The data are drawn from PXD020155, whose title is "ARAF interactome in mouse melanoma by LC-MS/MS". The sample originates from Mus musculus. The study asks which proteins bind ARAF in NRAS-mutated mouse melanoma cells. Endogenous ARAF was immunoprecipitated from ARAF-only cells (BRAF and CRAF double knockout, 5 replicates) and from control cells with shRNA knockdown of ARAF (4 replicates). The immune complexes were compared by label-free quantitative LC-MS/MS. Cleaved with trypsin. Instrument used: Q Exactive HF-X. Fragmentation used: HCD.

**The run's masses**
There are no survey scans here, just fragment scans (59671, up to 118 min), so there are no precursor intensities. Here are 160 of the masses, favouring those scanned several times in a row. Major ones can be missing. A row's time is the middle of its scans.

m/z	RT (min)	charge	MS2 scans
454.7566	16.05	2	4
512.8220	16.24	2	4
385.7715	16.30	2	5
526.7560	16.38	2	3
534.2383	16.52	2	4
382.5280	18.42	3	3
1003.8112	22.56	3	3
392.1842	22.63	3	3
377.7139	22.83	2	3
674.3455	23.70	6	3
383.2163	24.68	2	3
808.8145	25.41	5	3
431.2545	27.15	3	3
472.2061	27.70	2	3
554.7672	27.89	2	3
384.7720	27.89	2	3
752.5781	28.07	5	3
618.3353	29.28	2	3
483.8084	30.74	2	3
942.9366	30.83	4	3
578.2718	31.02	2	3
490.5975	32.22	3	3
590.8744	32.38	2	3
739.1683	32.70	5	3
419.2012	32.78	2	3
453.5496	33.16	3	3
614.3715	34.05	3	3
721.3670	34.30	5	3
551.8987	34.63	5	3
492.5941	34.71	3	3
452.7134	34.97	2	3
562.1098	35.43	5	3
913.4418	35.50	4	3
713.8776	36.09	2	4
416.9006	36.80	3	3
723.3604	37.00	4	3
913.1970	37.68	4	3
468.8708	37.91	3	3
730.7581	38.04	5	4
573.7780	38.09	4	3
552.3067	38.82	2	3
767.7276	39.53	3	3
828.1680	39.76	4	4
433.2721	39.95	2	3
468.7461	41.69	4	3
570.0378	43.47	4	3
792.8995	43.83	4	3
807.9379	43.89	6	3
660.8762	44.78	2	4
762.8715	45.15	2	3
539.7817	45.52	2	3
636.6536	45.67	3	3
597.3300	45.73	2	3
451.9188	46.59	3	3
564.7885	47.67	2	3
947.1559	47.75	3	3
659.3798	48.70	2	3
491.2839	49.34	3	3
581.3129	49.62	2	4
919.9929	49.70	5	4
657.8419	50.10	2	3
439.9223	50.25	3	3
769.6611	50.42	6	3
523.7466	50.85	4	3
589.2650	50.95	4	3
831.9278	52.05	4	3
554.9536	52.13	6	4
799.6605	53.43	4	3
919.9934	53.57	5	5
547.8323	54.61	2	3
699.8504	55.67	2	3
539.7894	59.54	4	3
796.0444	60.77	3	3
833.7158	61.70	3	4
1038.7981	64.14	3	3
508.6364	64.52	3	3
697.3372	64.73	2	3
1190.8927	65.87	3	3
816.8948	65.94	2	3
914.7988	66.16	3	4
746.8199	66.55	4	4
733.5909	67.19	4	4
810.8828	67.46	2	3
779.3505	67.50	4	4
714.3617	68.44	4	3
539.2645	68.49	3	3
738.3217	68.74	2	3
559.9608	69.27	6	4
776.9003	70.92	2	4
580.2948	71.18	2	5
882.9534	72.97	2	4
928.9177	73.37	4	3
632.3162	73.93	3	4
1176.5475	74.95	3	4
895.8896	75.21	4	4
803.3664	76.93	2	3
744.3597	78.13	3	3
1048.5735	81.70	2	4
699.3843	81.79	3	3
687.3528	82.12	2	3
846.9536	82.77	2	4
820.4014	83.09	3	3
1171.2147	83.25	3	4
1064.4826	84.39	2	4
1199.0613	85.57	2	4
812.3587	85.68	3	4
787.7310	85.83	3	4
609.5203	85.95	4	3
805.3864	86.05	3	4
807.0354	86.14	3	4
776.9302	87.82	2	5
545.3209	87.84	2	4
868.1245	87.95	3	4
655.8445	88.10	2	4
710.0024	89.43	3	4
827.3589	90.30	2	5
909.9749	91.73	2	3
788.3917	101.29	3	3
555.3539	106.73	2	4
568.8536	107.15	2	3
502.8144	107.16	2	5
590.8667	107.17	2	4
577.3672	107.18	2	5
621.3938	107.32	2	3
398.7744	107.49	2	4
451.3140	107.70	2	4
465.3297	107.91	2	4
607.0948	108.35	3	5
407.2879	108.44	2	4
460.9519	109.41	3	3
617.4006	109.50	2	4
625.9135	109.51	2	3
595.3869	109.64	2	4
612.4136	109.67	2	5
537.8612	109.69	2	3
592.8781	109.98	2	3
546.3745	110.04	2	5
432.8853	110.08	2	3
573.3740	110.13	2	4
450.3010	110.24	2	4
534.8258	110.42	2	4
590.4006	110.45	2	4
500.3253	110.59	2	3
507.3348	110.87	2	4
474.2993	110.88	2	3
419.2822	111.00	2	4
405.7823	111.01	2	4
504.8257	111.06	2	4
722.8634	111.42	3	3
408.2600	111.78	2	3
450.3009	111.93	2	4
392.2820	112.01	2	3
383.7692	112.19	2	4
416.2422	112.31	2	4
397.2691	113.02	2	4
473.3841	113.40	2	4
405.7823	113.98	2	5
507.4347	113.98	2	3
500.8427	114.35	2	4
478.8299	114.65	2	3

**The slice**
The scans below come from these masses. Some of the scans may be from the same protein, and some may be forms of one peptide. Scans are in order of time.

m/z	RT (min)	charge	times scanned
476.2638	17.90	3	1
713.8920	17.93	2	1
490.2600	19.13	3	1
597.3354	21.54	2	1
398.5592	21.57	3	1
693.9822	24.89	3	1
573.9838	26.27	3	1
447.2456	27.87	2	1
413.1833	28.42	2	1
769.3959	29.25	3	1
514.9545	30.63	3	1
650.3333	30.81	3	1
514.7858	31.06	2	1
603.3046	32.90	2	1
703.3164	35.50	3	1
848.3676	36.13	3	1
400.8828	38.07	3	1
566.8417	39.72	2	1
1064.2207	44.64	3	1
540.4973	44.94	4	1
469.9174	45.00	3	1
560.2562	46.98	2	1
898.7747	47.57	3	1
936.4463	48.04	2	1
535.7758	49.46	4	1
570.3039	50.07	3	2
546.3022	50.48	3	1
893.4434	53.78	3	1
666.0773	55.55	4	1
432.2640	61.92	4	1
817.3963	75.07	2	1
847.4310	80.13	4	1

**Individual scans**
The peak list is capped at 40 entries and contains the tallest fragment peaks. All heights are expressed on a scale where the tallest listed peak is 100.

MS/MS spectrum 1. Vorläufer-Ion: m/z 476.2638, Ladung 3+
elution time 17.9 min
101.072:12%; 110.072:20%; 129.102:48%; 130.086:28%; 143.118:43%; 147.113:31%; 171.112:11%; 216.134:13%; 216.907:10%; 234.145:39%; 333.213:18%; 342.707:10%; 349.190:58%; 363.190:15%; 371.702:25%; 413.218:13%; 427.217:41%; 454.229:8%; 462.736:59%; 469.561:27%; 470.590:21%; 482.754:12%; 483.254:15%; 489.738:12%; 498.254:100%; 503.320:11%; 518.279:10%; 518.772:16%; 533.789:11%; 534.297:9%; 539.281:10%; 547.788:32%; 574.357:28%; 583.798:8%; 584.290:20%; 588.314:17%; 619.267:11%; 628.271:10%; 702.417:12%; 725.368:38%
Annotation:
* 147.11 = y1
* 234.15 = y2
* 333.21 = y3
* 503.32 = y5
* 574.36 = y6
* 702.42 = y7
* 588.31 = b6
* 725.37 = b7
* 363.19 = b7²⁺
* 427.22 = b8²⁺
* 462.74 = b9²⁺
* 498.25 = b10²⁺
* 547.79 = b11²⁺
* 129.10 = y1-H2O
* 130.09 = y1-NH3
* 342.71 = y7-H2O²⁺
* 489.74 = b10-NH3²⁺
* 539.28 = b11-NH3²⁺
* 216.13 = a3
* 470.59 = precursor-NH3³⁺
* 143.12 = int. AV-CO
* 171.11 = int. AV
* 101.07 = immonium Q
* 110.07 = immonium H
Assignment: SGVRSTHQAAVVSK
Probability correct: 0.99
Lower-ranked matches: nothing close
From: Caldesmon 1 (Cald1, E9QA16)

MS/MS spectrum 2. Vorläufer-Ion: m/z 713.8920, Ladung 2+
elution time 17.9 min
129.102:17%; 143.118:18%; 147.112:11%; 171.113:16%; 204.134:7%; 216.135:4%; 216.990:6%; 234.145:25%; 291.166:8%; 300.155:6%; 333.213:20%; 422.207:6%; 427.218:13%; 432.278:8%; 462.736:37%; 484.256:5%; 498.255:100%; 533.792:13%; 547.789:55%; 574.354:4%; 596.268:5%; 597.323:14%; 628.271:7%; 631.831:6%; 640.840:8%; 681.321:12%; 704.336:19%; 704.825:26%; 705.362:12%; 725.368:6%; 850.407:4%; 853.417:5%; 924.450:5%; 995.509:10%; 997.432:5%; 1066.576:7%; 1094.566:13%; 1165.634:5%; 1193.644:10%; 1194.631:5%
Same neutral mass as scan 1, at another charge and at about the same time. The peaks in common include scan 1's b8²⁺, b9²⁺, b10²⁺, b11²⁺, y1, y2, y3 and y6.
Annotation:
* 147.11 = y1
* 234.15 = y2
* 333.21 = y3
* 432.28 = y4
* 574.35 = y6
* 725.37 = b7
* 853.42 = b8
* 427.22 = b8²⁺
* 462.74 = b9²⁺
* 995.51 = b10
* 498.26 = b10²⁺
* 1094.57 = b11
* 547.79 = b11²⁺
* 1193.64 = b12
* 597.32 = b12²⁺
* 640.84 = b13²⁺
* 129.10 = y1-H2O
* 1165.63 = y11-H2O
* 631.83 = b13-H2O²⁺
* 216.14 = a3
* 1066.58 = a11
Assignment: SGVRSTHQAAVVSK
Probability correct: 0.99
Lower-ranked matches: nothing close
From: Caldesmon 1 (Cald1, E9QA16)
Probable co-eluting peptide: AVEEM(+15.99)NGKEMSGK (2+, m/z 713.32): b2 171.11, y2 204.13, y3 291.17, b3 300.16, y4 422.21, y8 850.41

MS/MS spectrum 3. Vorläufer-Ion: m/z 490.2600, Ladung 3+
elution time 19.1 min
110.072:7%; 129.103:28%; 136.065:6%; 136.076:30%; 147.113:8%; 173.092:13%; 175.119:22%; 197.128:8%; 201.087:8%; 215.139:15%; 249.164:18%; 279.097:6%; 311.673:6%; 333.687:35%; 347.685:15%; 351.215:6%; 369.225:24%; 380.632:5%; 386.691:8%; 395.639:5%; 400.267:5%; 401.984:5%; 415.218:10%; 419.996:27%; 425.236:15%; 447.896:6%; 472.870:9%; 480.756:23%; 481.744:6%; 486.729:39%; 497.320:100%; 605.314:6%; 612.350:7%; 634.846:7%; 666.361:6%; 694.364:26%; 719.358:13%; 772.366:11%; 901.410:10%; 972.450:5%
Annotation:
* 147.11 = y1
* 400.27 = y3
* 497.32 = y4
* 249.16 = y4²⁺
* 612.35 = y5
* 634.85 = y10²⁺
* 201.09 = b2
* 694.36 = b6
* 347.69 = b6²⁺
* 972.45 = b8
* 486.73 = b8²⁺
* 129.10 = y1-H2O
* 173.09 = a2
* 279.10 = int. YD
* 351.22 = int. PPR
* 110.07 = immonium H
* 136.08 = immonium Y
Assignment: AEVRTHYDPPRK
Probability correct: 0.99
Lower-ranked matches: nothing close
From: Heterogeneous nuclear ribonucleoprotein H (Hnrnph1, O35737) (or a close relative)

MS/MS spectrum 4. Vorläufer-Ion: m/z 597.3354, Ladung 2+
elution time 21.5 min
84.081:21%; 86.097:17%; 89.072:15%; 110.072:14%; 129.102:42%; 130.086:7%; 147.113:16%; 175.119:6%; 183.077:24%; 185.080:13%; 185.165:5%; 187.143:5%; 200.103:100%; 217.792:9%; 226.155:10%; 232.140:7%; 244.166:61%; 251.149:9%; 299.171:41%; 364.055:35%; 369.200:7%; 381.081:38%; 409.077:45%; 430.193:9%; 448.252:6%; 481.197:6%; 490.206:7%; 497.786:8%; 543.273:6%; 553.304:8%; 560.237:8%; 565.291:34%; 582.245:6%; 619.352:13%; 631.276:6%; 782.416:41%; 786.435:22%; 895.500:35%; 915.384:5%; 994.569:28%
Annotation:
* 147.11 = y1
* 619.35 = y5
* 782.42 = y6
* 895.50 = y7
* 448.25 = y7²⁺
* 994.57 = y8
* 497.79 = y8²⁺
* 200.10 = b2
* 299.17 = b3
* 129.10 = y1-H2O
* 130.09 = y1-NH3
* 553.30 = y9-NH3²⁺
* 183.08 = b2-NH3
* 84.08 = immonium K-NH3
* 86.10 = immonium L/I
Assignment: AQVIYTRNTK
Probability correct: 0.99
Lower-ranked matches: nothing close
From: Small ribosomal subunit protein eS25 (Rps25, P62852)

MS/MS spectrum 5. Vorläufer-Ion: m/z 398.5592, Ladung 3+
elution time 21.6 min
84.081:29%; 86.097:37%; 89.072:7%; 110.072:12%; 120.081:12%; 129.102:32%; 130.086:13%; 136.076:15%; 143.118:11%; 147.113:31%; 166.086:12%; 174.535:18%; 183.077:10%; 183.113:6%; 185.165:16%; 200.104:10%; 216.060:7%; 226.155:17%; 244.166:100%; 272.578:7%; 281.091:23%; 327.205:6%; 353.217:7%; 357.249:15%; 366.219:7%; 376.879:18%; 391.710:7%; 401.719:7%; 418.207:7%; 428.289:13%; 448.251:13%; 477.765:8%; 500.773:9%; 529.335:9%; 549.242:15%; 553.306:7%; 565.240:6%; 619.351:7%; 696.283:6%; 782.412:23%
The same neutral mass as scan 4, at another charge and at about the same time. Shared peaks include scan 4's b2, y1, y5, y6 and y7²⁺.
Annotation:
* 147.11 = y1
* 619.35 = y5
* 782.41 = y6
* 391.71 = y6²⁺
* 448.25 = y7²⁺
* 200.10 = b2
* 129.10 = y1-H2O
* 130.09 = y1-NH3
* 553.31 = y9-NH3²⁺
* 183.08 = b2-NH3
* 84.08 = immonium K-NH3
* 86.10 = immonium L/I
* 136.08 = immonium Y
Assignment: AQVIYTRNTK
Probability correct: 0.99
Lower-ranked matches: nothing close
From: Small ribosomal subunit protein eS25 (Rps25, P62852)

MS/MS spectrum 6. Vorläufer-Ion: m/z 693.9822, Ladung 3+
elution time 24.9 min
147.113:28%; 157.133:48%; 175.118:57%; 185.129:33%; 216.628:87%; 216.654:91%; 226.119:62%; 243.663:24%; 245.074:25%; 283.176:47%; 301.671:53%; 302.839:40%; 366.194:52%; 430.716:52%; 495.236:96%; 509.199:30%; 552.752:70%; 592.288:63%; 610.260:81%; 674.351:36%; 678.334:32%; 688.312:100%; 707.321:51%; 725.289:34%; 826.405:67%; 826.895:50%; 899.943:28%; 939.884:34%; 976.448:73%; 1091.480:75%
Annotation:
* 175.12 = y1
* 301.67 = y5²⁺
* 366.19 = y6²⁺
* 430.72 = y7²⁺
* 495.24 = y8²⁺
* 552.75 = y9²⁺
* 610.26 = y10²⁺
* 185.13 = b2
* 976.45 = b8
* 1091.48 = b9
* 939.88 = y15-NH3²⁺
* 157.13 = a2
* 688.31 = precursor-NH3³⁺
Assignment: IAYQRNDDDEEEAARER
Probability correct: 0.99
Lower-ranked matches: nothing close
From: Caldesmon 1 (Cald1, E9QA16)

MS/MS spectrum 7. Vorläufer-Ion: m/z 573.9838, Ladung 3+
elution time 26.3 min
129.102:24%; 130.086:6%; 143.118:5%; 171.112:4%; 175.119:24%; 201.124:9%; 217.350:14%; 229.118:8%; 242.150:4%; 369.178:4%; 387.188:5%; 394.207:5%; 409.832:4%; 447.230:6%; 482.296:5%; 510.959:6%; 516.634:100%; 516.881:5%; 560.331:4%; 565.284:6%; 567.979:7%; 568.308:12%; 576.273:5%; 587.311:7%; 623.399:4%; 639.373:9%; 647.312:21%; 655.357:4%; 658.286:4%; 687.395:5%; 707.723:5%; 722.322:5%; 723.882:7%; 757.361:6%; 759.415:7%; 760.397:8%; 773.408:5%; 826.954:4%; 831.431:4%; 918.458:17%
Annotation:
* 175.12 = y1
* 623.40 = y5
* 482.30 = y8²⁺
* 560.33 = y10²⁺
* 639.37 = y12²⁺
* 516.63 = y14³⁺
* 658.29 = b7
* 757.36 = b8
* 655.36 = b13²⁺
* 723.88 = b14²⁺
* 773.41 = b15²⁺
* 567.98 = precursor-H2O³⁺
* 568.31 = precursor-NH3³⁺
Assignment: GDNRSAGVPSRVIHVR
Probability correct: 0.99
Lower-ranked matches: nothing close
From: Polypyrimidine tract-binding protein 1 (Ptbp1, P17225)

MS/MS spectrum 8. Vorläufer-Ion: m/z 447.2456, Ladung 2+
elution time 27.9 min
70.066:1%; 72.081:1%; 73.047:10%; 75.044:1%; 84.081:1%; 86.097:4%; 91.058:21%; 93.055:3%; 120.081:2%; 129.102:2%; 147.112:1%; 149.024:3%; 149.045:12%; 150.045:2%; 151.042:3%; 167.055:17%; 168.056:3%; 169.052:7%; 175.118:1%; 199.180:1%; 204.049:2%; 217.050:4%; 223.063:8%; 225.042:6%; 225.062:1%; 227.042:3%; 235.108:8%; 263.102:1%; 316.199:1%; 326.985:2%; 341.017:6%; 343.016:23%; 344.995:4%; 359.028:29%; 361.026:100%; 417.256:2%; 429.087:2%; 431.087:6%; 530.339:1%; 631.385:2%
Annotation:
* 147.11 = y1
* 417.26 = y3
* 530.34 = y4
* 631.39 = y5
* 316.20 = y5²⁺
* 263.10 = b2
* 129.10 = y1-H2O
* 235.11 = a2
* 84.08 = immonium K-NH3
* 86.10 = immonium L/I
* 120.08 = immonium F
Assignment: DFTLNRK
Probability correct: 0.55
Lower-ranked matches: nothing close
From: NEDD4-binding protein 2-like 2 (N4bp2, F8VQG7), if the peptide is right

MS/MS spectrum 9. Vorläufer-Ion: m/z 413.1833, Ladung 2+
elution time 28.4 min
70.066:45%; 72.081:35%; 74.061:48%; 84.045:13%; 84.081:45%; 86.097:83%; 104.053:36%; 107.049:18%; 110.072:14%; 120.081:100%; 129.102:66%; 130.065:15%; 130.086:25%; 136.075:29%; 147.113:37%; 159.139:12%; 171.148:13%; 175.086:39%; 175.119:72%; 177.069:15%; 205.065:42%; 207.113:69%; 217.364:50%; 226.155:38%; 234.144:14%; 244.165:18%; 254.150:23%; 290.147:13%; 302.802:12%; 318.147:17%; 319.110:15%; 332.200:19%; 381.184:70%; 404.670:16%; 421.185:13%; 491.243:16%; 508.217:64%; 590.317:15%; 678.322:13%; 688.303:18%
Annotation:
* 175.12 = y1
* 290.15 = y2
* 421.19 = y3
* 508.22 = y4
* 678.32 = y6
* 205.07 = b2
* 318.15 = b3
* 254.15 = b3-CH4SO
* 177.07 = a2
* 381.18 = precursor-CH4SO²⁺
* 404.67 = precursor-NH3²⁺
* 86.10 = immonium L/I
* 104.05 = immonium M
Assignment: M(+15.99)GLSMDR
Probability correct: 0.99
Lower-ranked matches: nothing close
From: Heterogeneous nuclear ribonucleoprotein M (Hnrnpm, Q9D0E1) (or a close relative)

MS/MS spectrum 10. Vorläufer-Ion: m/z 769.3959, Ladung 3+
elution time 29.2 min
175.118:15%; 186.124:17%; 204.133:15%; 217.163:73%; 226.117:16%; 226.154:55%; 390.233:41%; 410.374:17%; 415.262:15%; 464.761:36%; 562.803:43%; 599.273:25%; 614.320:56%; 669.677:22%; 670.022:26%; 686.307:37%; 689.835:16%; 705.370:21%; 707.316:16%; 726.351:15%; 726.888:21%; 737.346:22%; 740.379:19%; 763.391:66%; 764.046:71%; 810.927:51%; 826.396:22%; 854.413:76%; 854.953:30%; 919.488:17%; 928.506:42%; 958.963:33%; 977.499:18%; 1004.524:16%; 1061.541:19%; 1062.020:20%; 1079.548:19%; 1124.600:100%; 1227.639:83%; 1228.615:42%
Annotation:
* 204.13 = y2
* 390.23 = y4
* 928.51 = y9
* 464.76 = y9²⁺
* 1227.64 = y12
* 614.32 = y12²⁺
* 726.89 = y14²⁺
* 810.93 = y16²⁺
* 1061.54 = y21²⁺
* 740.38 = y22³⁺
* 599.27 = b6
* 686.31 = b7
* 854.41 = b9
* 1079.55 = b11
* 689.84 = b14²⁺
* 958.96 = b19²⁺
* 186.12 = y2-H2O
* 826.40 = a9
* 763.39 = precursor-H2O³⁺
* 226.15 = int. PK
Assignment: SPDGNKSPAPKPSDLRPGDVSGK
Probability correct: 0.90
Lower-ranked matches: nothing close
From: Caldesmon 1 (Cald1, E9QA16)

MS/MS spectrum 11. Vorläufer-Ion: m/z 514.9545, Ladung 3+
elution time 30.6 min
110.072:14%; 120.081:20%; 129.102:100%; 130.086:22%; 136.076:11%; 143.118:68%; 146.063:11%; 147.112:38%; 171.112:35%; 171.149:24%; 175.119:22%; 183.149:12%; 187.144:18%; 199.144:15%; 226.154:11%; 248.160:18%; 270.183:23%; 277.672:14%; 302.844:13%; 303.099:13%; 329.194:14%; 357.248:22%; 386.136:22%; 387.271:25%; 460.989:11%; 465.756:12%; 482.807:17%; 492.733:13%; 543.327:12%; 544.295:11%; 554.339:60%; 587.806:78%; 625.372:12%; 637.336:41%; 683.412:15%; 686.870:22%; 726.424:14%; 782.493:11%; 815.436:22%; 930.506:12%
Annotation:
* 147.11 = y1
* 357.25 = y3
* 815.44 = y7
* 544.30 = y10²⁺
* 587.81 = y11²⁺
* 637.34 = y12²⁺
* 686.87 = y13²⁺
* 171.11 = b2
* 270.18 = b3
* 930.51 = b10
* 465.76 = b10²⁺
* 129.10 = y1-H2O
* 130.09 = y1-NH3
* 143.12 = a2
* 171.15 = int. VV-CO
* 199.14 = int. VV
Assignment: GLVVSGSKDSQQPIK
Probability correct: 0.99
Lower-ranked matches: nothing close
From: pre-mRNA 3' end processing protein WDR33 (Wdr33, Q8K4P0)

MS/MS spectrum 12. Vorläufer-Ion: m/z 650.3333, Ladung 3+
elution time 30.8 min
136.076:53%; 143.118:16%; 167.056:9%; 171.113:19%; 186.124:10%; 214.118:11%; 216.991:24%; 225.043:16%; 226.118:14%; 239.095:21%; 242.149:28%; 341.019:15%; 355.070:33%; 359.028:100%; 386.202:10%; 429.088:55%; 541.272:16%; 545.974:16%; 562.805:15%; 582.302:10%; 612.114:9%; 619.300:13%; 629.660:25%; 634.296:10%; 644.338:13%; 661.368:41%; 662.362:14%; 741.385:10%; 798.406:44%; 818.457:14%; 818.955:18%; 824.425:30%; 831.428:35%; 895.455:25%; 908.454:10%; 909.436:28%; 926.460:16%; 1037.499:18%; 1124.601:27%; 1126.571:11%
Annotation:
* 541.27 = y4
* 741.39 = y6
* 798.41 = y7
* 926.46 = y8
* 661.37 = b6
* 824.43 = b7
* 895.46 = b8
* 386.20 = y3-H2O
* 908.45 = y8-H2O
* 909.44 = y8-NH3
* 1037.50 = y9-NH3
* 226.12 = b2-NH3
* 644.34 = precursor-H2O³⁺
* 136.08 = immonium Y
Assignment: KNVATFYAQQGSLHEQK
Probability correct: 0.90
Lower-ranked matches: nothing close
From: NEDD4-binding protein 2-like 2 (N4bp2, F8VQG7)

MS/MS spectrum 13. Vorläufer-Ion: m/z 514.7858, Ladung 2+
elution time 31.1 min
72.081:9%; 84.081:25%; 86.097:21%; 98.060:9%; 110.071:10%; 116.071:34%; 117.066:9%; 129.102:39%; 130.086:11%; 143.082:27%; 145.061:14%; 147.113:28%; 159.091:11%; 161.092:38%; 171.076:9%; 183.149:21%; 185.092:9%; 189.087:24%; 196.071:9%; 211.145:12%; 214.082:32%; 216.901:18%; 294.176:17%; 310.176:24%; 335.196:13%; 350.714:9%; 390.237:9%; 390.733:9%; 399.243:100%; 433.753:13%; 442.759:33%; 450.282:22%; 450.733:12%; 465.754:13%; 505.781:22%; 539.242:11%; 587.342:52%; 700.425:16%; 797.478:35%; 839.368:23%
Annotation:
* 147.11 = y1
* 450.28 = y3
* 587.34 = y4
* 700.43 = y5
* 350.71 = y5²⁺
* 797.48 = y6
* 399.24 = y6²⁺
* 442.76 = y7²⁺
* 145.06 = b2
* 129.10 = y1-H2O
* 130.09 = y1-NH3
* 390.73 = y6-NH3²⁺
* 433.75 = y7-H2O²⁺
* 214.08 = b3-H2O
* 117.07 = a2
* 505.78 = precursor-H2O²⁺
* 183.15 = int. PL-CO
* 185.09 = int. SP
* 211.15 = int. PL
* 84.08 = immonium K-NH3
* 86.10 = immonium L/I
* 110.07 = immonium H
Assignment: GSSPLHRFK
Probability correct: 0.99
Lower-ranked matches: nothing close
From: Polypyrimidine tract-binding protein 1 (Ptbp1, P17225)

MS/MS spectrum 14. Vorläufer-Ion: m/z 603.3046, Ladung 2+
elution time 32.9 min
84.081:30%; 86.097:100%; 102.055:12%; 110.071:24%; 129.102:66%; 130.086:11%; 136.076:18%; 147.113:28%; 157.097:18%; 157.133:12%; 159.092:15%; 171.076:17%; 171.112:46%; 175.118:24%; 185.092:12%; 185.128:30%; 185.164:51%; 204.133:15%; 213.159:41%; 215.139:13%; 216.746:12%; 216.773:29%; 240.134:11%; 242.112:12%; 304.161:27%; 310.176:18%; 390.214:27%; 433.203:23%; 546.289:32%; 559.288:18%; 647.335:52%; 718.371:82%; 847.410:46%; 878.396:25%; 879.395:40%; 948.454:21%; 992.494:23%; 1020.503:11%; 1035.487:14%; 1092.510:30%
Annotation:
* 175.12 = y1
* 304.16 = y2
* 433.20 = y3
* 546.29 = y4
* 647.34 = y5
* 718.37 = y6
* 847.41 = y7
* 948.45 = y8
* 1035.49 = y9
* 1092.51 = y10
* 171.11 = b2
* 240.13 = b3-H2O
* 215.14 = int. TI
* 86.10 = immonium L/I
* 102.06 = immonium E
Assignment: LGSTEATIEER
Probability correct: 0.99
Lower-ranked matches: nothing close
From: WD repeat-containing protein 43 (Wdr43, Q6ZQL4)

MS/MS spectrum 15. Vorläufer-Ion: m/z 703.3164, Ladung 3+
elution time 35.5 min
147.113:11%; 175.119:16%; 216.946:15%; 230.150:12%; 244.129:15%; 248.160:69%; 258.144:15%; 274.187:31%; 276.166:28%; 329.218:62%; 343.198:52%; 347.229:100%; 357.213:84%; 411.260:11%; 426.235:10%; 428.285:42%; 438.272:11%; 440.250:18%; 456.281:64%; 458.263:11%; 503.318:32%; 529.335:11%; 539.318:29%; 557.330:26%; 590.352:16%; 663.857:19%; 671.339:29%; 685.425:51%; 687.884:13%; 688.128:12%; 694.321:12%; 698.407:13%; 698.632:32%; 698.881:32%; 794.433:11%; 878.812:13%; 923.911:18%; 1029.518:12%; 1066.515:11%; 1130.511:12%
Annotation:
* 175.12 = y1
* 274.19 = y2
* 923.91 = y15²⁺
Assignment: NFSYKDDDRYEQASDVR
Probability correct: 0.60
Lower-ranked matches: nothing close
From: TATA-box binding protein associated factor 4 (Taf4, E9QAP7), if the peptide is right

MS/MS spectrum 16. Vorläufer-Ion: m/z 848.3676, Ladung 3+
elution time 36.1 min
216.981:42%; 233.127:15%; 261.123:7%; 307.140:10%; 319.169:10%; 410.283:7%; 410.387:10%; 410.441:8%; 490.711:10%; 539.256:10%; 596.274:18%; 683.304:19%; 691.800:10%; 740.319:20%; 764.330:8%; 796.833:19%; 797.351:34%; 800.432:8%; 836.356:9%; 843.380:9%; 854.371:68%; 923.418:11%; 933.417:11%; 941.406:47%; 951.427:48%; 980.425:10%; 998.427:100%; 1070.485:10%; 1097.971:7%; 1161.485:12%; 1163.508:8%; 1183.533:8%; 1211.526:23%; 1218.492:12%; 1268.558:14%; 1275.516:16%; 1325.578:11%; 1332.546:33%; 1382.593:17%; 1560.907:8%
Annotation: -
Assignment: not identified

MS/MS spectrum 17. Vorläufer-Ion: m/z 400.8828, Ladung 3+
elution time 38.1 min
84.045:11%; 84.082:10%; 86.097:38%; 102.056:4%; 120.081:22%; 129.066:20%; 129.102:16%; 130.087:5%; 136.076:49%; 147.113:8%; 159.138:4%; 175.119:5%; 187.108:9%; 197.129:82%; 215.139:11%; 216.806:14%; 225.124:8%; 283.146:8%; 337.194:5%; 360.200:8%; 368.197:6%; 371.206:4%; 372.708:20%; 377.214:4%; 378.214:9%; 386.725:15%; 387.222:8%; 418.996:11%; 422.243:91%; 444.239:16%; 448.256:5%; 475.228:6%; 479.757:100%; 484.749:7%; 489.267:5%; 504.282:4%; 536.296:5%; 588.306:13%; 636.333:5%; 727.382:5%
Annotation:
* 360.20 = y3
* 475.23 = y4
* 588.31 = y5
* 372.71 = y6²⁺
* 422.24 = y7²⁺
* 479.76 = y8²⁺
* 536.30 = y9²⁺
* 727.38 = y6-NH3
* 225.12 = b2-H2O
* 102.06 = a1
* 215.14 = a2
* 371.21 = int. DVR
* 84.05 = immonium E-H2O
* 86.10 = immonium L/I
Assignment: EIDVRIDRNA
Probability correct: 0.50
Lower-ranked matches: EIDVRLDRNA, probability 0.50
These differ only by I and L, which have the same mass.
From: Heterogeneous nuclear ribonucleoprotein M (Hnrnpm, Q9D0E1) (or a close relative)

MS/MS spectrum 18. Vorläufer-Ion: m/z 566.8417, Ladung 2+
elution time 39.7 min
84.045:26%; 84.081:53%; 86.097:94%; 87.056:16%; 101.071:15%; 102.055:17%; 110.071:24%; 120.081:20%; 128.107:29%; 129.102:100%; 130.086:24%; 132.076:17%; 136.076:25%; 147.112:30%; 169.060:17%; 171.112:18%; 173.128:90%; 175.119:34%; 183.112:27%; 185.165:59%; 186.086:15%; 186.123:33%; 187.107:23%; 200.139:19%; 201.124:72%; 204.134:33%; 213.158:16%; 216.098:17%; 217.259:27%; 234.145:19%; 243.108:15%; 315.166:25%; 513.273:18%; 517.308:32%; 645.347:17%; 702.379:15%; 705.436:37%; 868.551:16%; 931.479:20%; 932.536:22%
Annotation:
* 147.11 = y1
* 204.13 = y2
* 705.44 = y6
* 517.31 = y9²⁺
* 201.12 = b2
* 315.17 = b3
* 129.10 = y1-H2O
* 130.09 = y1-NH3
* 186.12 = y2-H2O
* 187.11 = y2-NH3
* 183.11 = b2-H2O
* 173.13 = a2
* 84.08 = immonium K-NH3
* 86.10 = immonium L/I
* 87.06 = immonium N
Assignment: VTNLLM(+15.99)LKGK
Probability correct: 0.99
Lower-ranked matches: nothing close
From: Polypyrimidine tract-binding protein 1 (Ptbp1, P17225) (or a close relative)

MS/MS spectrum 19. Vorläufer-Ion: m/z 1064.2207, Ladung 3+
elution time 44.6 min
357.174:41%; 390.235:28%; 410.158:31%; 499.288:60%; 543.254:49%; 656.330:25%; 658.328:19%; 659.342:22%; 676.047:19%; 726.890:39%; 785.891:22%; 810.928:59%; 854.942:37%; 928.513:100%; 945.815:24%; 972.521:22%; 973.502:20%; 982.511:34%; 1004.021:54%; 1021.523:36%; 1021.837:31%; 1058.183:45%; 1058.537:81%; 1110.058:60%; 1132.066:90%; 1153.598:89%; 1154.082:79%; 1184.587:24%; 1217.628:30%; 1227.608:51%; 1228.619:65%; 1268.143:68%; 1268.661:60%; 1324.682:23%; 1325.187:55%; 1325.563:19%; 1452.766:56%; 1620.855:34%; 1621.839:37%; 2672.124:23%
Relative to scan 10, this peptide measures about 884.47 Da heavier. The peaks in common include scan 10's y4, y9, y14²⁺ and y16²⁺. Shifted by that mass, divided by the ion's charge: scan 10's b14²⁺ to 1132.07 (b21²⁺ here).
Annotation:
* 390.24 = y4
* 659.34 = y7
* 928.51 = y9
* 1227.61 = y12
* 1452.77 = y14
* 726.89 = y14²⁺
* 1620.86 = y16
* 810.93 = y16²⁺
* 1004.02 = y20²⁺
* 1110.06 = y22²⁺
* 1153.60 = y23²⁺
* 1217.63 = y24²⁺
* 1268.14 = y25²⁺
* 1324.68 = y26²⁺
* 357.17 = b3
* 543.25 = b4
* 656.33 = b5
* 972.52 = b8
* 1184.59 = b10
* 785.89 = b14²⁺
* 982.51 = b18²⁺
* 1132.07 = b21²⁺
* 973.50 = b18-H2O²⁺
* 1058.54 = precursor-NH3³⁺
* 1228.62 = y12 M+1
* 1325.19 = y26²⁺ M+1
Assignment: INEWLTKSPDGNKSPAPKPSDLRPGDVSGK
Probability correct: 0.90
Lower-ranked matches: nothing close
From: Caldesmon 1 (Cald1, E9QA16)

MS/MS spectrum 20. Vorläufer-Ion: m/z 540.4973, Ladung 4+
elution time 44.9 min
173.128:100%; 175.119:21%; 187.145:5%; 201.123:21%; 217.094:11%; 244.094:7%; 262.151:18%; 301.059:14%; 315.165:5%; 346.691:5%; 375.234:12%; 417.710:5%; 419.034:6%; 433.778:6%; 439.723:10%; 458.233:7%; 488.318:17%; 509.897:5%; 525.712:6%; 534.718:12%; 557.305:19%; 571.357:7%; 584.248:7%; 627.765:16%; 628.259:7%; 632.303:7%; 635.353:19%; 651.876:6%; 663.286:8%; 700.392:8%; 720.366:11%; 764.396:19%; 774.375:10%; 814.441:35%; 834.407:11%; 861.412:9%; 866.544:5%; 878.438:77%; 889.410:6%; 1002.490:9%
Annotation:
* 175.12 = y1
* 458.23 = y4
* 632.30 = y6
* 534.72 = y10²⁺
* 584.25 = y11²⁺
* 627.77 = y12²⁺
* 663.29 = y13²⁺
* 557.31 = b5
* 720.37 = b6
* 834.41 = b7
* 417.71 = b7²⁺
* 525.71 = y10-H2O²⁺
Assignment: ALRTDYNASVSVPDSSGPER plus a calcium ion in place of two protons (+37.947 Da), site not determined
Probability correct: 0.40
Lower-ranked matches: nothing close
From: Heterogeneous nuclear ribonucleoprotein K (Hnrnpk, P61979), if the peptide is right

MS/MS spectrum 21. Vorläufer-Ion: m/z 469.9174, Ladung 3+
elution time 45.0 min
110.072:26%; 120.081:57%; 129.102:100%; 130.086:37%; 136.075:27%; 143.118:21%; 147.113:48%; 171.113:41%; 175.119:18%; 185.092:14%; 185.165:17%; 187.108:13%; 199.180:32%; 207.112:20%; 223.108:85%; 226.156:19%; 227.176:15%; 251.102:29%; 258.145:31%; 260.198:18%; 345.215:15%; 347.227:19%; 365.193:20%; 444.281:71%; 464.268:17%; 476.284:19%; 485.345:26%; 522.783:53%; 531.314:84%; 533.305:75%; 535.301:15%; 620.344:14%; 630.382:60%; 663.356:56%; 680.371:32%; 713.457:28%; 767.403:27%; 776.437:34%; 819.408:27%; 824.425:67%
Annotation:
* 147.11 = y1
* 819.41 = y7
* 522.78 = y9²⁺
* 251.10 = b2
* 129.10 = y1-H2O
* 130.09 = y1-NH3
* 258.15 = y2-H2O
* 223.11 = a2
* 136.08 = immonium Y
Assignment: SYIPKDVSEIEK
Probability correct: 0.90
Lower-ranked matches: nothing close
From: NEDD4-binding protein 2-like 2 (N4bp2, F8VQG7)
Probable co-eluting peptide: LNHVAAGLVSPSLK (3+, m/z 469.28): y2 260.20, y3 347.23, b3 365.19, y4 444.28, y5 531.31, b5 535.30, y6 630.38, b7 663.36, b8 776.44

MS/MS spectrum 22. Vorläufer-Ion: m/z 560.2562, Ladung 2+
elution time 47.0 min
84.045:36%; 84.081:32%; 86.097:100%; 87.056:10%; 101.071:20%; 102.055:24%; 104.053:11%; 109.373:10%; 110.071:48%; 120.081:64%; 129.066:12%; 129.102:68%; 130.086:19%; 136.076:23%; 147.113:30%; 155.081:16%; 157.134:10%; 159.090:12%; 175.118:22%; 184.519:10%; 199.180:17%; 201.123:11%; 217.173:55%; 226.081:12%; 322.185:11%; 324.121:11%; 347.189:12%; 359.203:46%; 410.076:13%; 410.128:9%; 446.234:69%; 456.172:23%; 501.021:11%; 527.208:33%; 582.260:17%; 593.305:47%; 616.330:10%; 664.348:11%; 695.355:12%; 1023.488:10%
Annotation:
* 175.12 = y1
* 359.20 = y3
* 446.23 = y4
* 593.31 = y5
* 456.17 = b4
* 527.21 = b5
* 324.12 = b3-H2O
* 84.05 = a1
* 87.06 = immonium N
* 101.07 = immonium Q
* 102.06 = immonium E
* 120.08 = immonium F
Assignment: (-17.03)-QTENAFSPSR
Probability correct: 0.99
Lower-ranked matches: nothing close
From: Caldesmon 1 (Cald1, E9QA16)

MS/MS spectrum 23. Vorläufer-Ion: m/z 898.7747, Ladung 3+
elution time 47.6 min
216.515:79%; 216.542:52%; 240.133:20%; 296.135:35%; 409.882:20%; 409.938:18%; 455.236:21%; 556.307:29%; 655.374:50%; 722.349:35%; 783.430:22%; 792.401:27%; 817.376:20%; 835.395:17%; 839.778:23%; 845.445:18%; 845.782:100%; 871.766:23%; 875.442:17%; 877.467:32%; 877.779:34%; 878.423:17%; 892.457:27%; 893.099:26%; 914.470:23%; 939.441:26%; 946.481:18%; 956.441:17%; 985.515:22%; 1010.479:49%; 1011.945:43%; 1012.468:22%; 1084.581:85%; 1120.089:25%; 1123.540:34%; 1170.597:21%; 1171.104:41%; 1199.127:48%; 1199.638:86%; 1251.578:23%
Annotation:
* 455.24 = y4
* 792.40 = y7
* 939.44 = y8
* 1010.48 = y9
* 956.44 = y18²⁺
* 556.31 = b5
* 655.37 = b6
* 783.43 = b7
* 914.47 = b8
* 985.52 = b9
* 722.35 = b14²⁺
* 878.42 = b17²⁺
* 875.44 = y8-CH4SO
* 946.48 = y9-CH4SO
* 1011.95 = y19-NH3²⁺
* 240.13 = b2-H2O
* 893.10 = precursor-NH3³⁺
Assignment: KENALVQMADGSQAQLAM(+15.99)SHLNGHK
Probability correct: 0.90
Lower-ranked matches: nothing close
From: Polypyrimidine tract-binding protein 1 (Ptbp1, P17225)

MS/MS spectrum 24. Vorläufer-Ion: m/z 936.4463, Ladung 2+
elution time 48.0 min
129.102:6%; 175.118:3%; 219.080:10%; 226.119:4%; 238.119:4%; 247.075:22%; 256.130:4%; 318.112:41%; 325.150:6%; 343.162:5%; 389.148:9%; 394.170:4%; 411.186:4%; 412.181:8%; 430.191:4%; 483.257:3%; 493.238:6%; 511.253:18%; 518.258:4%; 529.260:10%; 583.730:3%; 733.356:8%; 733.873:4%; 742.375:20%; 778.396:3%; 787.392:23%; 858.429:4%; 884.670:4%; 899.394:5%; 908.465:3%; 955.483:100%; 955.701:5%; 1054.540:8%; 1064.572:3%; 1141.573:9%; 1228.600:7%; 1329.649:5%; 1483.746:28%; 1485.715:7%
Annotation:
* 518.26 = y5
* 787.39 = y8
* 858.43 = y9
* 955.48 = y10
* 1054.54 = y11
* 1141.57 = y12
* 1228.60 = y13
* 1329.65 = y14
* 1483.75 = y16
* 742.38 = y16²⁺
* 247.08 = b2
* 318.11 = b3
* 389.15 = b4
* 129.10 = y1-H2O
* 733.36 = y16-H2O²⁺
* 733.87 = y16-NH3²⁺
* 899.39 = b10-H2O
* 219.08 = a2
* 226.12 = int. APG
* 238.12 = int. PGT-H2O
* 256.13 = int. PGT
* 343.16 = int. PGTS
* 430.19 = int. PGTSS
* 529.26 = int. PGTSSV
Assignment: DMAAPGTSSVPAPTAGNAEK
Probability correct: 0.99
Lower-ranked matches: nothing close
From: Probable ATP-dependent RNA helicase DDX46 (Ddx46, Q569Z5)

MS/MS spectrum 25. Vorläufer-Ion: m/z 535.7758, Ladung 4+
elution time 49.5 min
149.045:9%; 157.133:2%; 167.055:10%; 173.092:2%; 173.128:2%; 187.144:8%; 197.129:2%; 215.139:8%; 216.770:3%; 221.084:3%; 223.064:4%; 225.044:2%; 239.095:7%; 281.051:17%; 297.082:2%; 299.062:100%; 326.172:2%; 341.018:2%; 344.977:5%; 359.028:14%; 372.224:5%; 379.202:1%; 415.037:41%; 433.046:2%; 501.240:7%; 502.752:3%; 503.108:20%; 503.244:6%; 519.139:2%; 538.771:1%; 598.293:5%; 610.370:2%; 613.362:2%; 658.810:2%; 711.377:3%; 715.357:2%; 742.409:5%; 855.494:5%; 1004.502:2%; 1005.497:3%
Annotation:
* 658.81 = y12²⁺
* 715.36 = y13²⁺
* 501.24 = b4
* 598.29 = b5
* 711.38 = b6
Assignment: RTQDPLLAGHTGLDNFEQK
Probability correct: 0.60
Lower-ranked matches: nothing close
From: NEDD4-binding protein 2-like 2 (N4bp2, F8VQG7), if the peptide is right
Probable co-eluting peptide: TLIEAGLPQK (2+, m/z 535.32): b2 215.14, y3 372.22, y6 613.36, y7 742.41, y8 855.49

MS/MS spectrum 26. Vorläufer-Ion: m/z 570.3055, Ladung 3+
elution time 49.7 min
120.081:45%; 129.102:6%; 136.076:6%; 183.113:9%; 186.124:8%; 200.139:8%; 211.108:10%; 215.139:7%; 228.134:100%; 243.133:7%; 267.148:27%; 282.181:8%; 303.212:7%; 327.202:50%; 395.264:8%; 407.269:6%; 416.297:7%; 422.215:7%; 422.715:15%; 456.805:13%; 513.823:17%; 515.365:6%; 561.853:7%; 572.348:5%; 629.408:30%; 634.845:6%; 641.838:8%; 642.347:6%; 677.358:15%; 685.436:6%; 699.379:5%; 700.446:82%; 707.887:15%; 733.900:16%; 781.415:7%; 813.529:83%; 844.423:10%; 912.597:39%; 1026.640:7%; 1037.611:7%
Annotation:
* 303.21 = y2
* 707.89 = y11²⁺
* 781.42 = y12²⁺
* 129.10 = y1-H2O
* 634.85 = y10-NH3²⁺
* 699.38 = y11-NH3²⁺
* 267.15 = a2
* 120.08 = immonium F
Assignment: FFEQLDQIEKQRK
Probability correct: 0.90
Lower-ranked matches: nothing close
From: TATA-box binding protein associated factor 4 (Taf4, E9QAP7)
Probable co-eluting peptide: LNVLANVIRK (2+, m/z 570.37): b2 228.13, b3 327.20, y3 416.30, y4 515.37, y5 629.41, y6 700.45, y7 813.53, y8 912.60, y9 1026.64

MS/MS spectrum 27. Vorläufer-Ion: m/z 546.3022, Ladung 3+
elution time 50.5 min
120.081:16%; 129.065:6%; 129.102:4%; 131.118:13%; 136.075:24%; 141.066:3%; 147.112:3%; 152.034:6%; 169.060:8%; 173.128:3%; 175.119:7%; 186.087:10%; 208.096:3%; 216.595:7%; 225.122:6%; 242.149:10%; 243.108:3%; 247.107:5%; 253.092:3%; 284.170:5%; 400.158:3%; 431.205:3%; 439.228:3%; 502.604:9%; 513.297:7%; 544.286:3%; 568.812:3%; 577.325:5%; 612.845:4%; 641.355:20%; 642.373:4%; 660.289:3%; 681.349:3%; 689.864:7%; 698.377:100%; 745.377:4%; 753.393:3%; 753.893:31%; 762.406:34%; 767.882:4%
Annotation:
* 175.12 = y1
* 439.23 = y3
* 513.30 = y8²⁺
* 577.33 = y9²⁺
* 612.85 = y10²⁺
* 641.36 = y11²⁺
* 698.38 = y12²⁺
* 762.41 = y13²⁺
* 242.15 = b2
* 568.81 = y9-NH3²⁺
* 689.86 = y12-NH3²⁺
* 753.89 = y13-NH3²⁺
* 225.12 = b2-NH3
* 129.07 = int. GA
* 186.09 = int. QG
* 243.11 = int. QN
* 120.08 = immonium F
* 136.08 = immonium Y
Assignment: IQNGAQGIRFIYTR
Probability correct: 0.99
Lower-ranked matches: nothing close
From: Heterogeneous nuclear ribonucleoprotein H (Hnrnph1, O35737)

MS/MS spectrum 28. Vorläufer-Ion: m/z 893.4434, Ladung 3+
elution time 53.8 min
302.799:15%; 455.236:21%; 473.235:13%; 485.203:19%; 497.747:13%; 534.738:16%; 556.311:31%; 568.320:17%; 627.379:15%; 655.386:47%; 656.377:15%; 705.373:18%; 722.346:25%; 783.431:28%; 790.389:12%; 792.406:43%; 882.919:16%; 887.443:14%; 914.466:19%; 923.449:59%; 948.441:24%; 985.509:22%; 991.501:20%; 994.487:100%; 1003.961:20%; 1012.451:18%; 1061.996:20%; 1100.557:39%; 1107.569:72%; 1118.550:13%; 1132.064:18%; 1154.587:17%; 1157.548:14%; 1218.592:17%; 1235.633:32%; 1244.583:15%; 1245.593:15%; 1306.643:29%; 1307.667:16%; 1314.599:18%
Relative to scan 23, this peptide measures about 15.99 Da lighter. Recurring here: scan 23's b5, b6, b7, b8, b9, b14²⁺, y4 and y7. Moved by the same mass, divided by the ion's charge: that scan's y8 to 923.45, y9 to 994.49, y18²⁺ to 948.44.
Annotation:
* 455.24 = y4
* 568.32 = y5
* 705.37 = y6
* 792.41 = y7
* 923.45 = y8
* 994.49 = y9
* 497.75 = y9²⁺
* 1107.57 = y10
* 1235.63 = y11
* 1306.64 = y12
* 882.92 = y17²⁺
* 948.44 = y18²⁺
* 1062.00 = y20²⁺
* 1118.55 = y21²⁺
* 556.31 = b5
* 655.39 = b6
* 783.43 = b7
* 914.47 = b8
* 985.51 = b9
* 1100.56 = b10
* 1157.55 = b11
* 1244.58 = b12
* 722.35 = b14²⁺
* 1218.59 = y11-NH3
* 1003.96 = y19-NH3²⁺
* 627.38 = a6
* 887.44 = precursor-H2O³⁺
* 1245.59 = b12 M+1
Assignment: KENALVQMADGSQAQLAMSHLNGHK
Probability correct: 0.99
Lower-ranked matches: nothing close
From: Polypyrimidine tract-binding protein 1 (Ptbp1, P17225)

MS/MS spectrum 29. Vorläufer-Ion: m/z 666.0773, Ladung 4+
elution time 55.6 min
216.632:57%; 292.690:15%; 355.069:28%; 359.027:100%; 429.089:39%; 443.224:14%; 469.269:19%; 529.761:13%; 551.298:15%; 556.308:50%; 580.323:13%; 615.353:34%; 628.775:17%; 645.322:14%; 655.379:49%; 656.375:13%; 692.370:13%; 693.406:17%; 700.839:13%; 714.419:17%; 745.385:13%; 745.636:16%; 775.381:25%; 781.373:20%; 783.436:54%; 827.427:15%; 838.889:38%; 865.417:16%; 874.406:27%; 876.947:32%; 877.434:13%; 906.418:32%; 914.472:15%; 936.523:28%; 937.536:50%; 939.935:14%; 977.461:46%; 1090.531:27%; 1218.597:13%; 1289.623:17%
Compared with scan 28, this peptide measures about 17.03 Da lighter. Recurring here: that scan's b5, b6, b7 and b8. Moved by the same mass: that scan's y5 to 551.30, y7 to 775.38, y8 to 906.42, y9 to 977.46, y10 to 1090.53.
Annotation:
* 551.30 = y5
* 775.38 = y7
* 906.42 = y8
* 977.46 = y9
* 1090.53 = y10
* 1218.60 = y11
* 1289.62 = y12
* 645.32 = y12²⁺
* 781.37 = y15²⁺
* 838.89 = y16²⁺
* 874.41 = y17²⁺
* 939.94 = y18²⁺
* 443.22 = b4
* 556.31 = b5
* 655.38 = b6
* 783.44 = b7
* 914.47 = b8
* 700.84 = y13-NH3²⁺
* 865.42 = y17-H2O²⁺
Assignment: KENALVQMADGSQAQLAMSHLN(-17.03)GHK
Probability correct: 0.70
Lower-ranked matches: nothing close
From: Polypyrimidine tract-binding protein 1 (Ptbp1, P17225), if the peptide is right

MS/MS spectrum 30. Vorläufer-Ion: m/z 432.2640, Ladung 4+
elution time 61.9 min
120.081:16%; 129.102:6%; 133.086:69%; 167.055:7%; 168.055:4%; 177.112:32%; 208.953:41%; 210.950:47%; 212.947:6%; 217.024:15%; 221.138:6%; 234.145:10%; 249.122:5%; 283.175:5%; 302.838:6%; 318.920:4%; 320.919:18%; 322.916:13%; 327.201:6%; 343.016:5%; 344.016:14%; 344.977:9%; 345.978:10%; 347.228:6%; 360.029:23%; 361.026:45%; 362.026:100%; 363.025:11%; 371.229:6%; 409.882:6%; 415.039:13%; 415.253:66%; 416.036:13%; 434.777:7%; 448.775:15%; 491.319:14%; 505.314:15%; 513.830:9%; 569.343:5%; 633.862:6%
Annotation:
* 234.15 = y2
* 347.23 = y3
* 448.78 = b9²⁺
* 505.31 = b10²⁺
* 569.34 = b11²⁺
* 633.86 = b12²⁺
* 129.10 = y1-H2O
Assignment: IRGSLARAALQELLSK
Probability correct: 0.90
Lower-ranked matches: nothing close
From: Small ribosomal subunit protein eS25 (Rps25, P62852)

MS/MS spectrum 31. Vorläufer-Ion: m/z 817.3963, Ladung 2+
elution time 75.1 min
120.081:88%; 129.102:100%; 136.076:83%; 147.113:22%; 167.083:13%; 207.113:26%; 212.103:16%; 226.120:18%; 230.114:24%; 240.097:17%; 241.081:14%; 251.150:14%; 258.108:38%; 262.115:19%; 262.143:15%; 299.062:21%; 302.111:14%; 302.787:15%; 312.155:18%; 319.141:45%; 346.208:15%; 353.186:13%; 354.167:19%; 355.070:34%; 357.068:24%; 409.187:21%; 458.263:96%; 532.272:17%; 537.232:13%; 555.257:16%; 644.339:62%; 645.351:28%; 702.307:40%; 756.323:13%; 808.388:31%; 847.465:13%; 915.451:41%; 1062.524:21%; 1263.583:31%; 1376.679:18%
Annotation:
* 147.11 = y1
* 262.14 = y2
* 458.26 = y4
* 644.34 = y5
* 915.45 = y8
* 1062.52 = y9
* 1263.58 = y11
* 1376.68 = y12
* 258.11 = b2
* 129.10 = y1-H2O
* 240.10 = b2-H2O
* 241.08 = b2-NH3
* 353.19 = b3-H2O
* 354.17 = b3-NH3
* 702.31 = b6-NH3
* 230.11 = a2
* 808.39 = precursor-H2O²⁺
* 302.11 = int. DW
* 312.16 = int. PVD
* 120.08 = immonium F
Assignment: QELSNFVGDWPVDK
Probability correct: 0.99
Lower-ranked matches: nothing close
From: NEDD4-binding protein 2-like 2 (N4bp2, F8VQG7)
Probable co-eluting peptide: NGFIQSLKDDPSQSANVLGEAQK (3+, m/z 816.08): b3 319.14, y3 346.21, y5 532.27, y6 645.35

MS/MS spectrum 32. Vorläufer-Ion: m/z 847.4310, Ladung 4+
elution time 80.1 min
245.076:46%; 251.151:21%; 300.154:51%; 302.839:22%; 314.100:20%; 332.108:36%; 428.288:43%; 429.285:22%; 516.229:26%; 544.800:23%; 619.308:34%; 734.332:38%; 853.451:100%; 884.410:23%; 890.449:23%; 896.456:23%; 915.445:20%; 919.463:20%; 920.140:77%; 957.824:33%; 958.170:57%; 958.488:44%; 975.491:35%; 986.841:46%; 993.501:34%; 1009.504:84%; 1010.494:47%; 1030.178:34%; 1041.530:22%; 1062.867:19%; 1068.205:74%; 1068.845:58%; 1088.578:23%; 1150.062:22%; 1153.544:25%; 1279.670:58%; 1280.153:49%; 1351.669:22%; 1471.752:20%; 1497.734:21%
Annotation:
* 619.31 = y5
* 734.33 = y6
* 1088.58 = y9
* 544.80 = y9²⁺
* 1497.73 = y12
* 1041.53 = y17²⁺
* 1279.67 = y21²⁺
* 853.45 = y21³⁺
* 896.46 = y22³⁺
* 920.14 = y23³⁺
* 957.82 = y24³⁺
* 986.84 = y25³⁺
* 1068.21 = y27³⁺
* 300.15 = b3
* 516.23 = b5
* 1150.06 = b20²⁺
* 958.49 = y8-NH3
* 1010.49 = b18-NH3²⁺
* 245.08 = int. DE
* 251.15 = int. HL
* 314.10 = int. DES-H2O
* 332.11 = int. DES
Assignment: ALDESLAEPHLEDRTLVFFDLKIDNETQK
Probability correct: 0.90
Lower-ranked matches: nothing close
From: Protein PML (Pml, Q60953)

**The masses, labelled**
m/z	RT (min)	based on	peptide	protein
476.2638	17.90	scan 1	SGVRSTHQAAVVSK	Cald1
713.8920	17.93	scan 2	SGVRSTHQAAVVSK	Cald1
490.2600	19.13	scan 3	AEVRTHYDPPRK	Hnrnph1 (or a close relative)
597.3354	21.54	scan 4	AQVIYTRNTK	Rps25
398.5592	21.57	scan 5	AQVIYTRNTK	Rps25
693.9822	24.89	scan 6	IAYQRNDDDEEEAARER	Cald1
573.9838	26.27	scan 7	GDNRSAGVPSRVIHVR	Ptbp1
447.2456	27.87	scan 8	DFTLNRK (uncertain)	N4bp2, if the peptide is right
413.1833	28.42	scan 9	M(+15.99)GLSMDR	Hnrnpm (or a close relative)
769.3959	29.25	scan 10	SPDGNKSPAPKPSDLRPGDVSGK	Cald1
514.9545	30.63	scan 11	GLVVSGSKDSQQPIK	Wdr33
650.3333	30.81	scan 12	KNVATFYAQQGSLHEQK	N4bp2
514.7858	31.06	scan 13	GSSPLHRFK	Ptbp1
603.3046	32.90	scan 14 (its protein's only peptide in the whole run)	LGSTEATIEER	Wdr43 (rests on one peptide)
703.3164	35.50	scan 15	NFSYKDDDRYEQASDVR (uncertain)	Taf4, if the peptide is right
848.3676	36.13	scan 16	unassigned	-
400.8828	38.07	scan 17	EIDVRIDRNA (I or L uncertain)	Hnrnpm (or a close relative)
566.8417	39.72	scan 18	VTNLLM(+15.99)LKGK	Ptbp1 (or a close relative)
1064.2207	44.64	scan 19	INEWLTKSPDGNKSPAPKPSDLRPGDVSGK	Cald1
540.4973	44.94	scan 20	ALRTDYNASVSVPDSSGPER plus a calcium ion in place of two protons (+37.947 Da), site not determined (only a guess)	Hnrnpk, if the peptide is right
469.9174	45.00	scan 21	SYIPKDVSEIEK	N4bp2
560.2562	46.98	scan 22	(-17.03)-QTENAFSPSR	Cald1
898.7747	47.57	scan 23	KENALVQMADGSQAQLAM(+15.99)SHLNGHK	Ptbp1
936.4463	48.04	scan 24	DMAAPGTSSVPAPTAGNAEK	Ddx46
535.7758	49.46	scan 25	RTQDPLLAGHTGLDNFEQK (uncertain)	N4bp2, if the peptide is right
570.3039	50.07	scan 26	FFEQLDQIEKQRK	Taf4
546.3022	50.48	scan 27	IQNGAQGIRFIYTR	Hnrnph1
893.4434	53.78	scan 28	KENALVQMADGSQAQLAMSHLNGHK	Ptbp1
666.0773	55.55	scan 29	KENALVQMADGSQAQLAMSHLN(-17.03)GHK (uncertain)	Ptbp1, if the peptide is right
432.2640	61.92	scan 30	IRGSLARAALQELLSK	Rps25
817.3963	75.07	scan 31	QELSNFVGDWPVDK	N4bp2
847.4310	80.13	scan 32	ALDESLAEPHLEDRTLVFFDLKIDNETQK	Pml

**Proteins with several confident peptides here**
- Scans 1, 2, 6, 10, 19 and 22: 5 peptides of Caldesmon 1 (Cald1, E9QA16). These scans cover residues 25-41, 248-257, 404-417 and 489-518 of its 536 residues.
- Scans 3 and 27: 2 peptides of Heterogeneous nuclear ribonucleoprotein H (Hnrnph1, O35737). These scans cover residues 36-49 and 189-200 of its 449 residues. 1 of the peptides could also come from a close relative.
- Scans 4, 5 and 30: 2 peptides of Small ribosomal subunit protein eS25 (Rps25, P62852). These scans cover residues 79-94 and 105-114 of its 125 residues.
- Scans 7, 13, 18, 23 and 28: 4 peptides of Polypyrimidine tract-binding protein 1 (Ptbp1, P17225). These scans cover residues 48-63, 84-93, 398-422 and 455-463 of its 555 residues. 1 of the peptides could also come from a close relative. Scan 29 may belong here too.
- Scans 9 and 17: 2 peptides of Heterogeneous nuclear ribonucleoprotein M (Hnrnpm, Q9D0E1). These scans cover residues 524-530 and 720-729 of its 729 residues. Each could also come from a close relative.
- Scans 12, 21 and 31: 3 peptides of NEDD4-binding protein 2-like 2 (N4bp2, F8VQG7). These scans cover residues 701-714, 1168-1179 and 1557-1573 of its 1678 residues. Scans 8 and 25 may belong here too.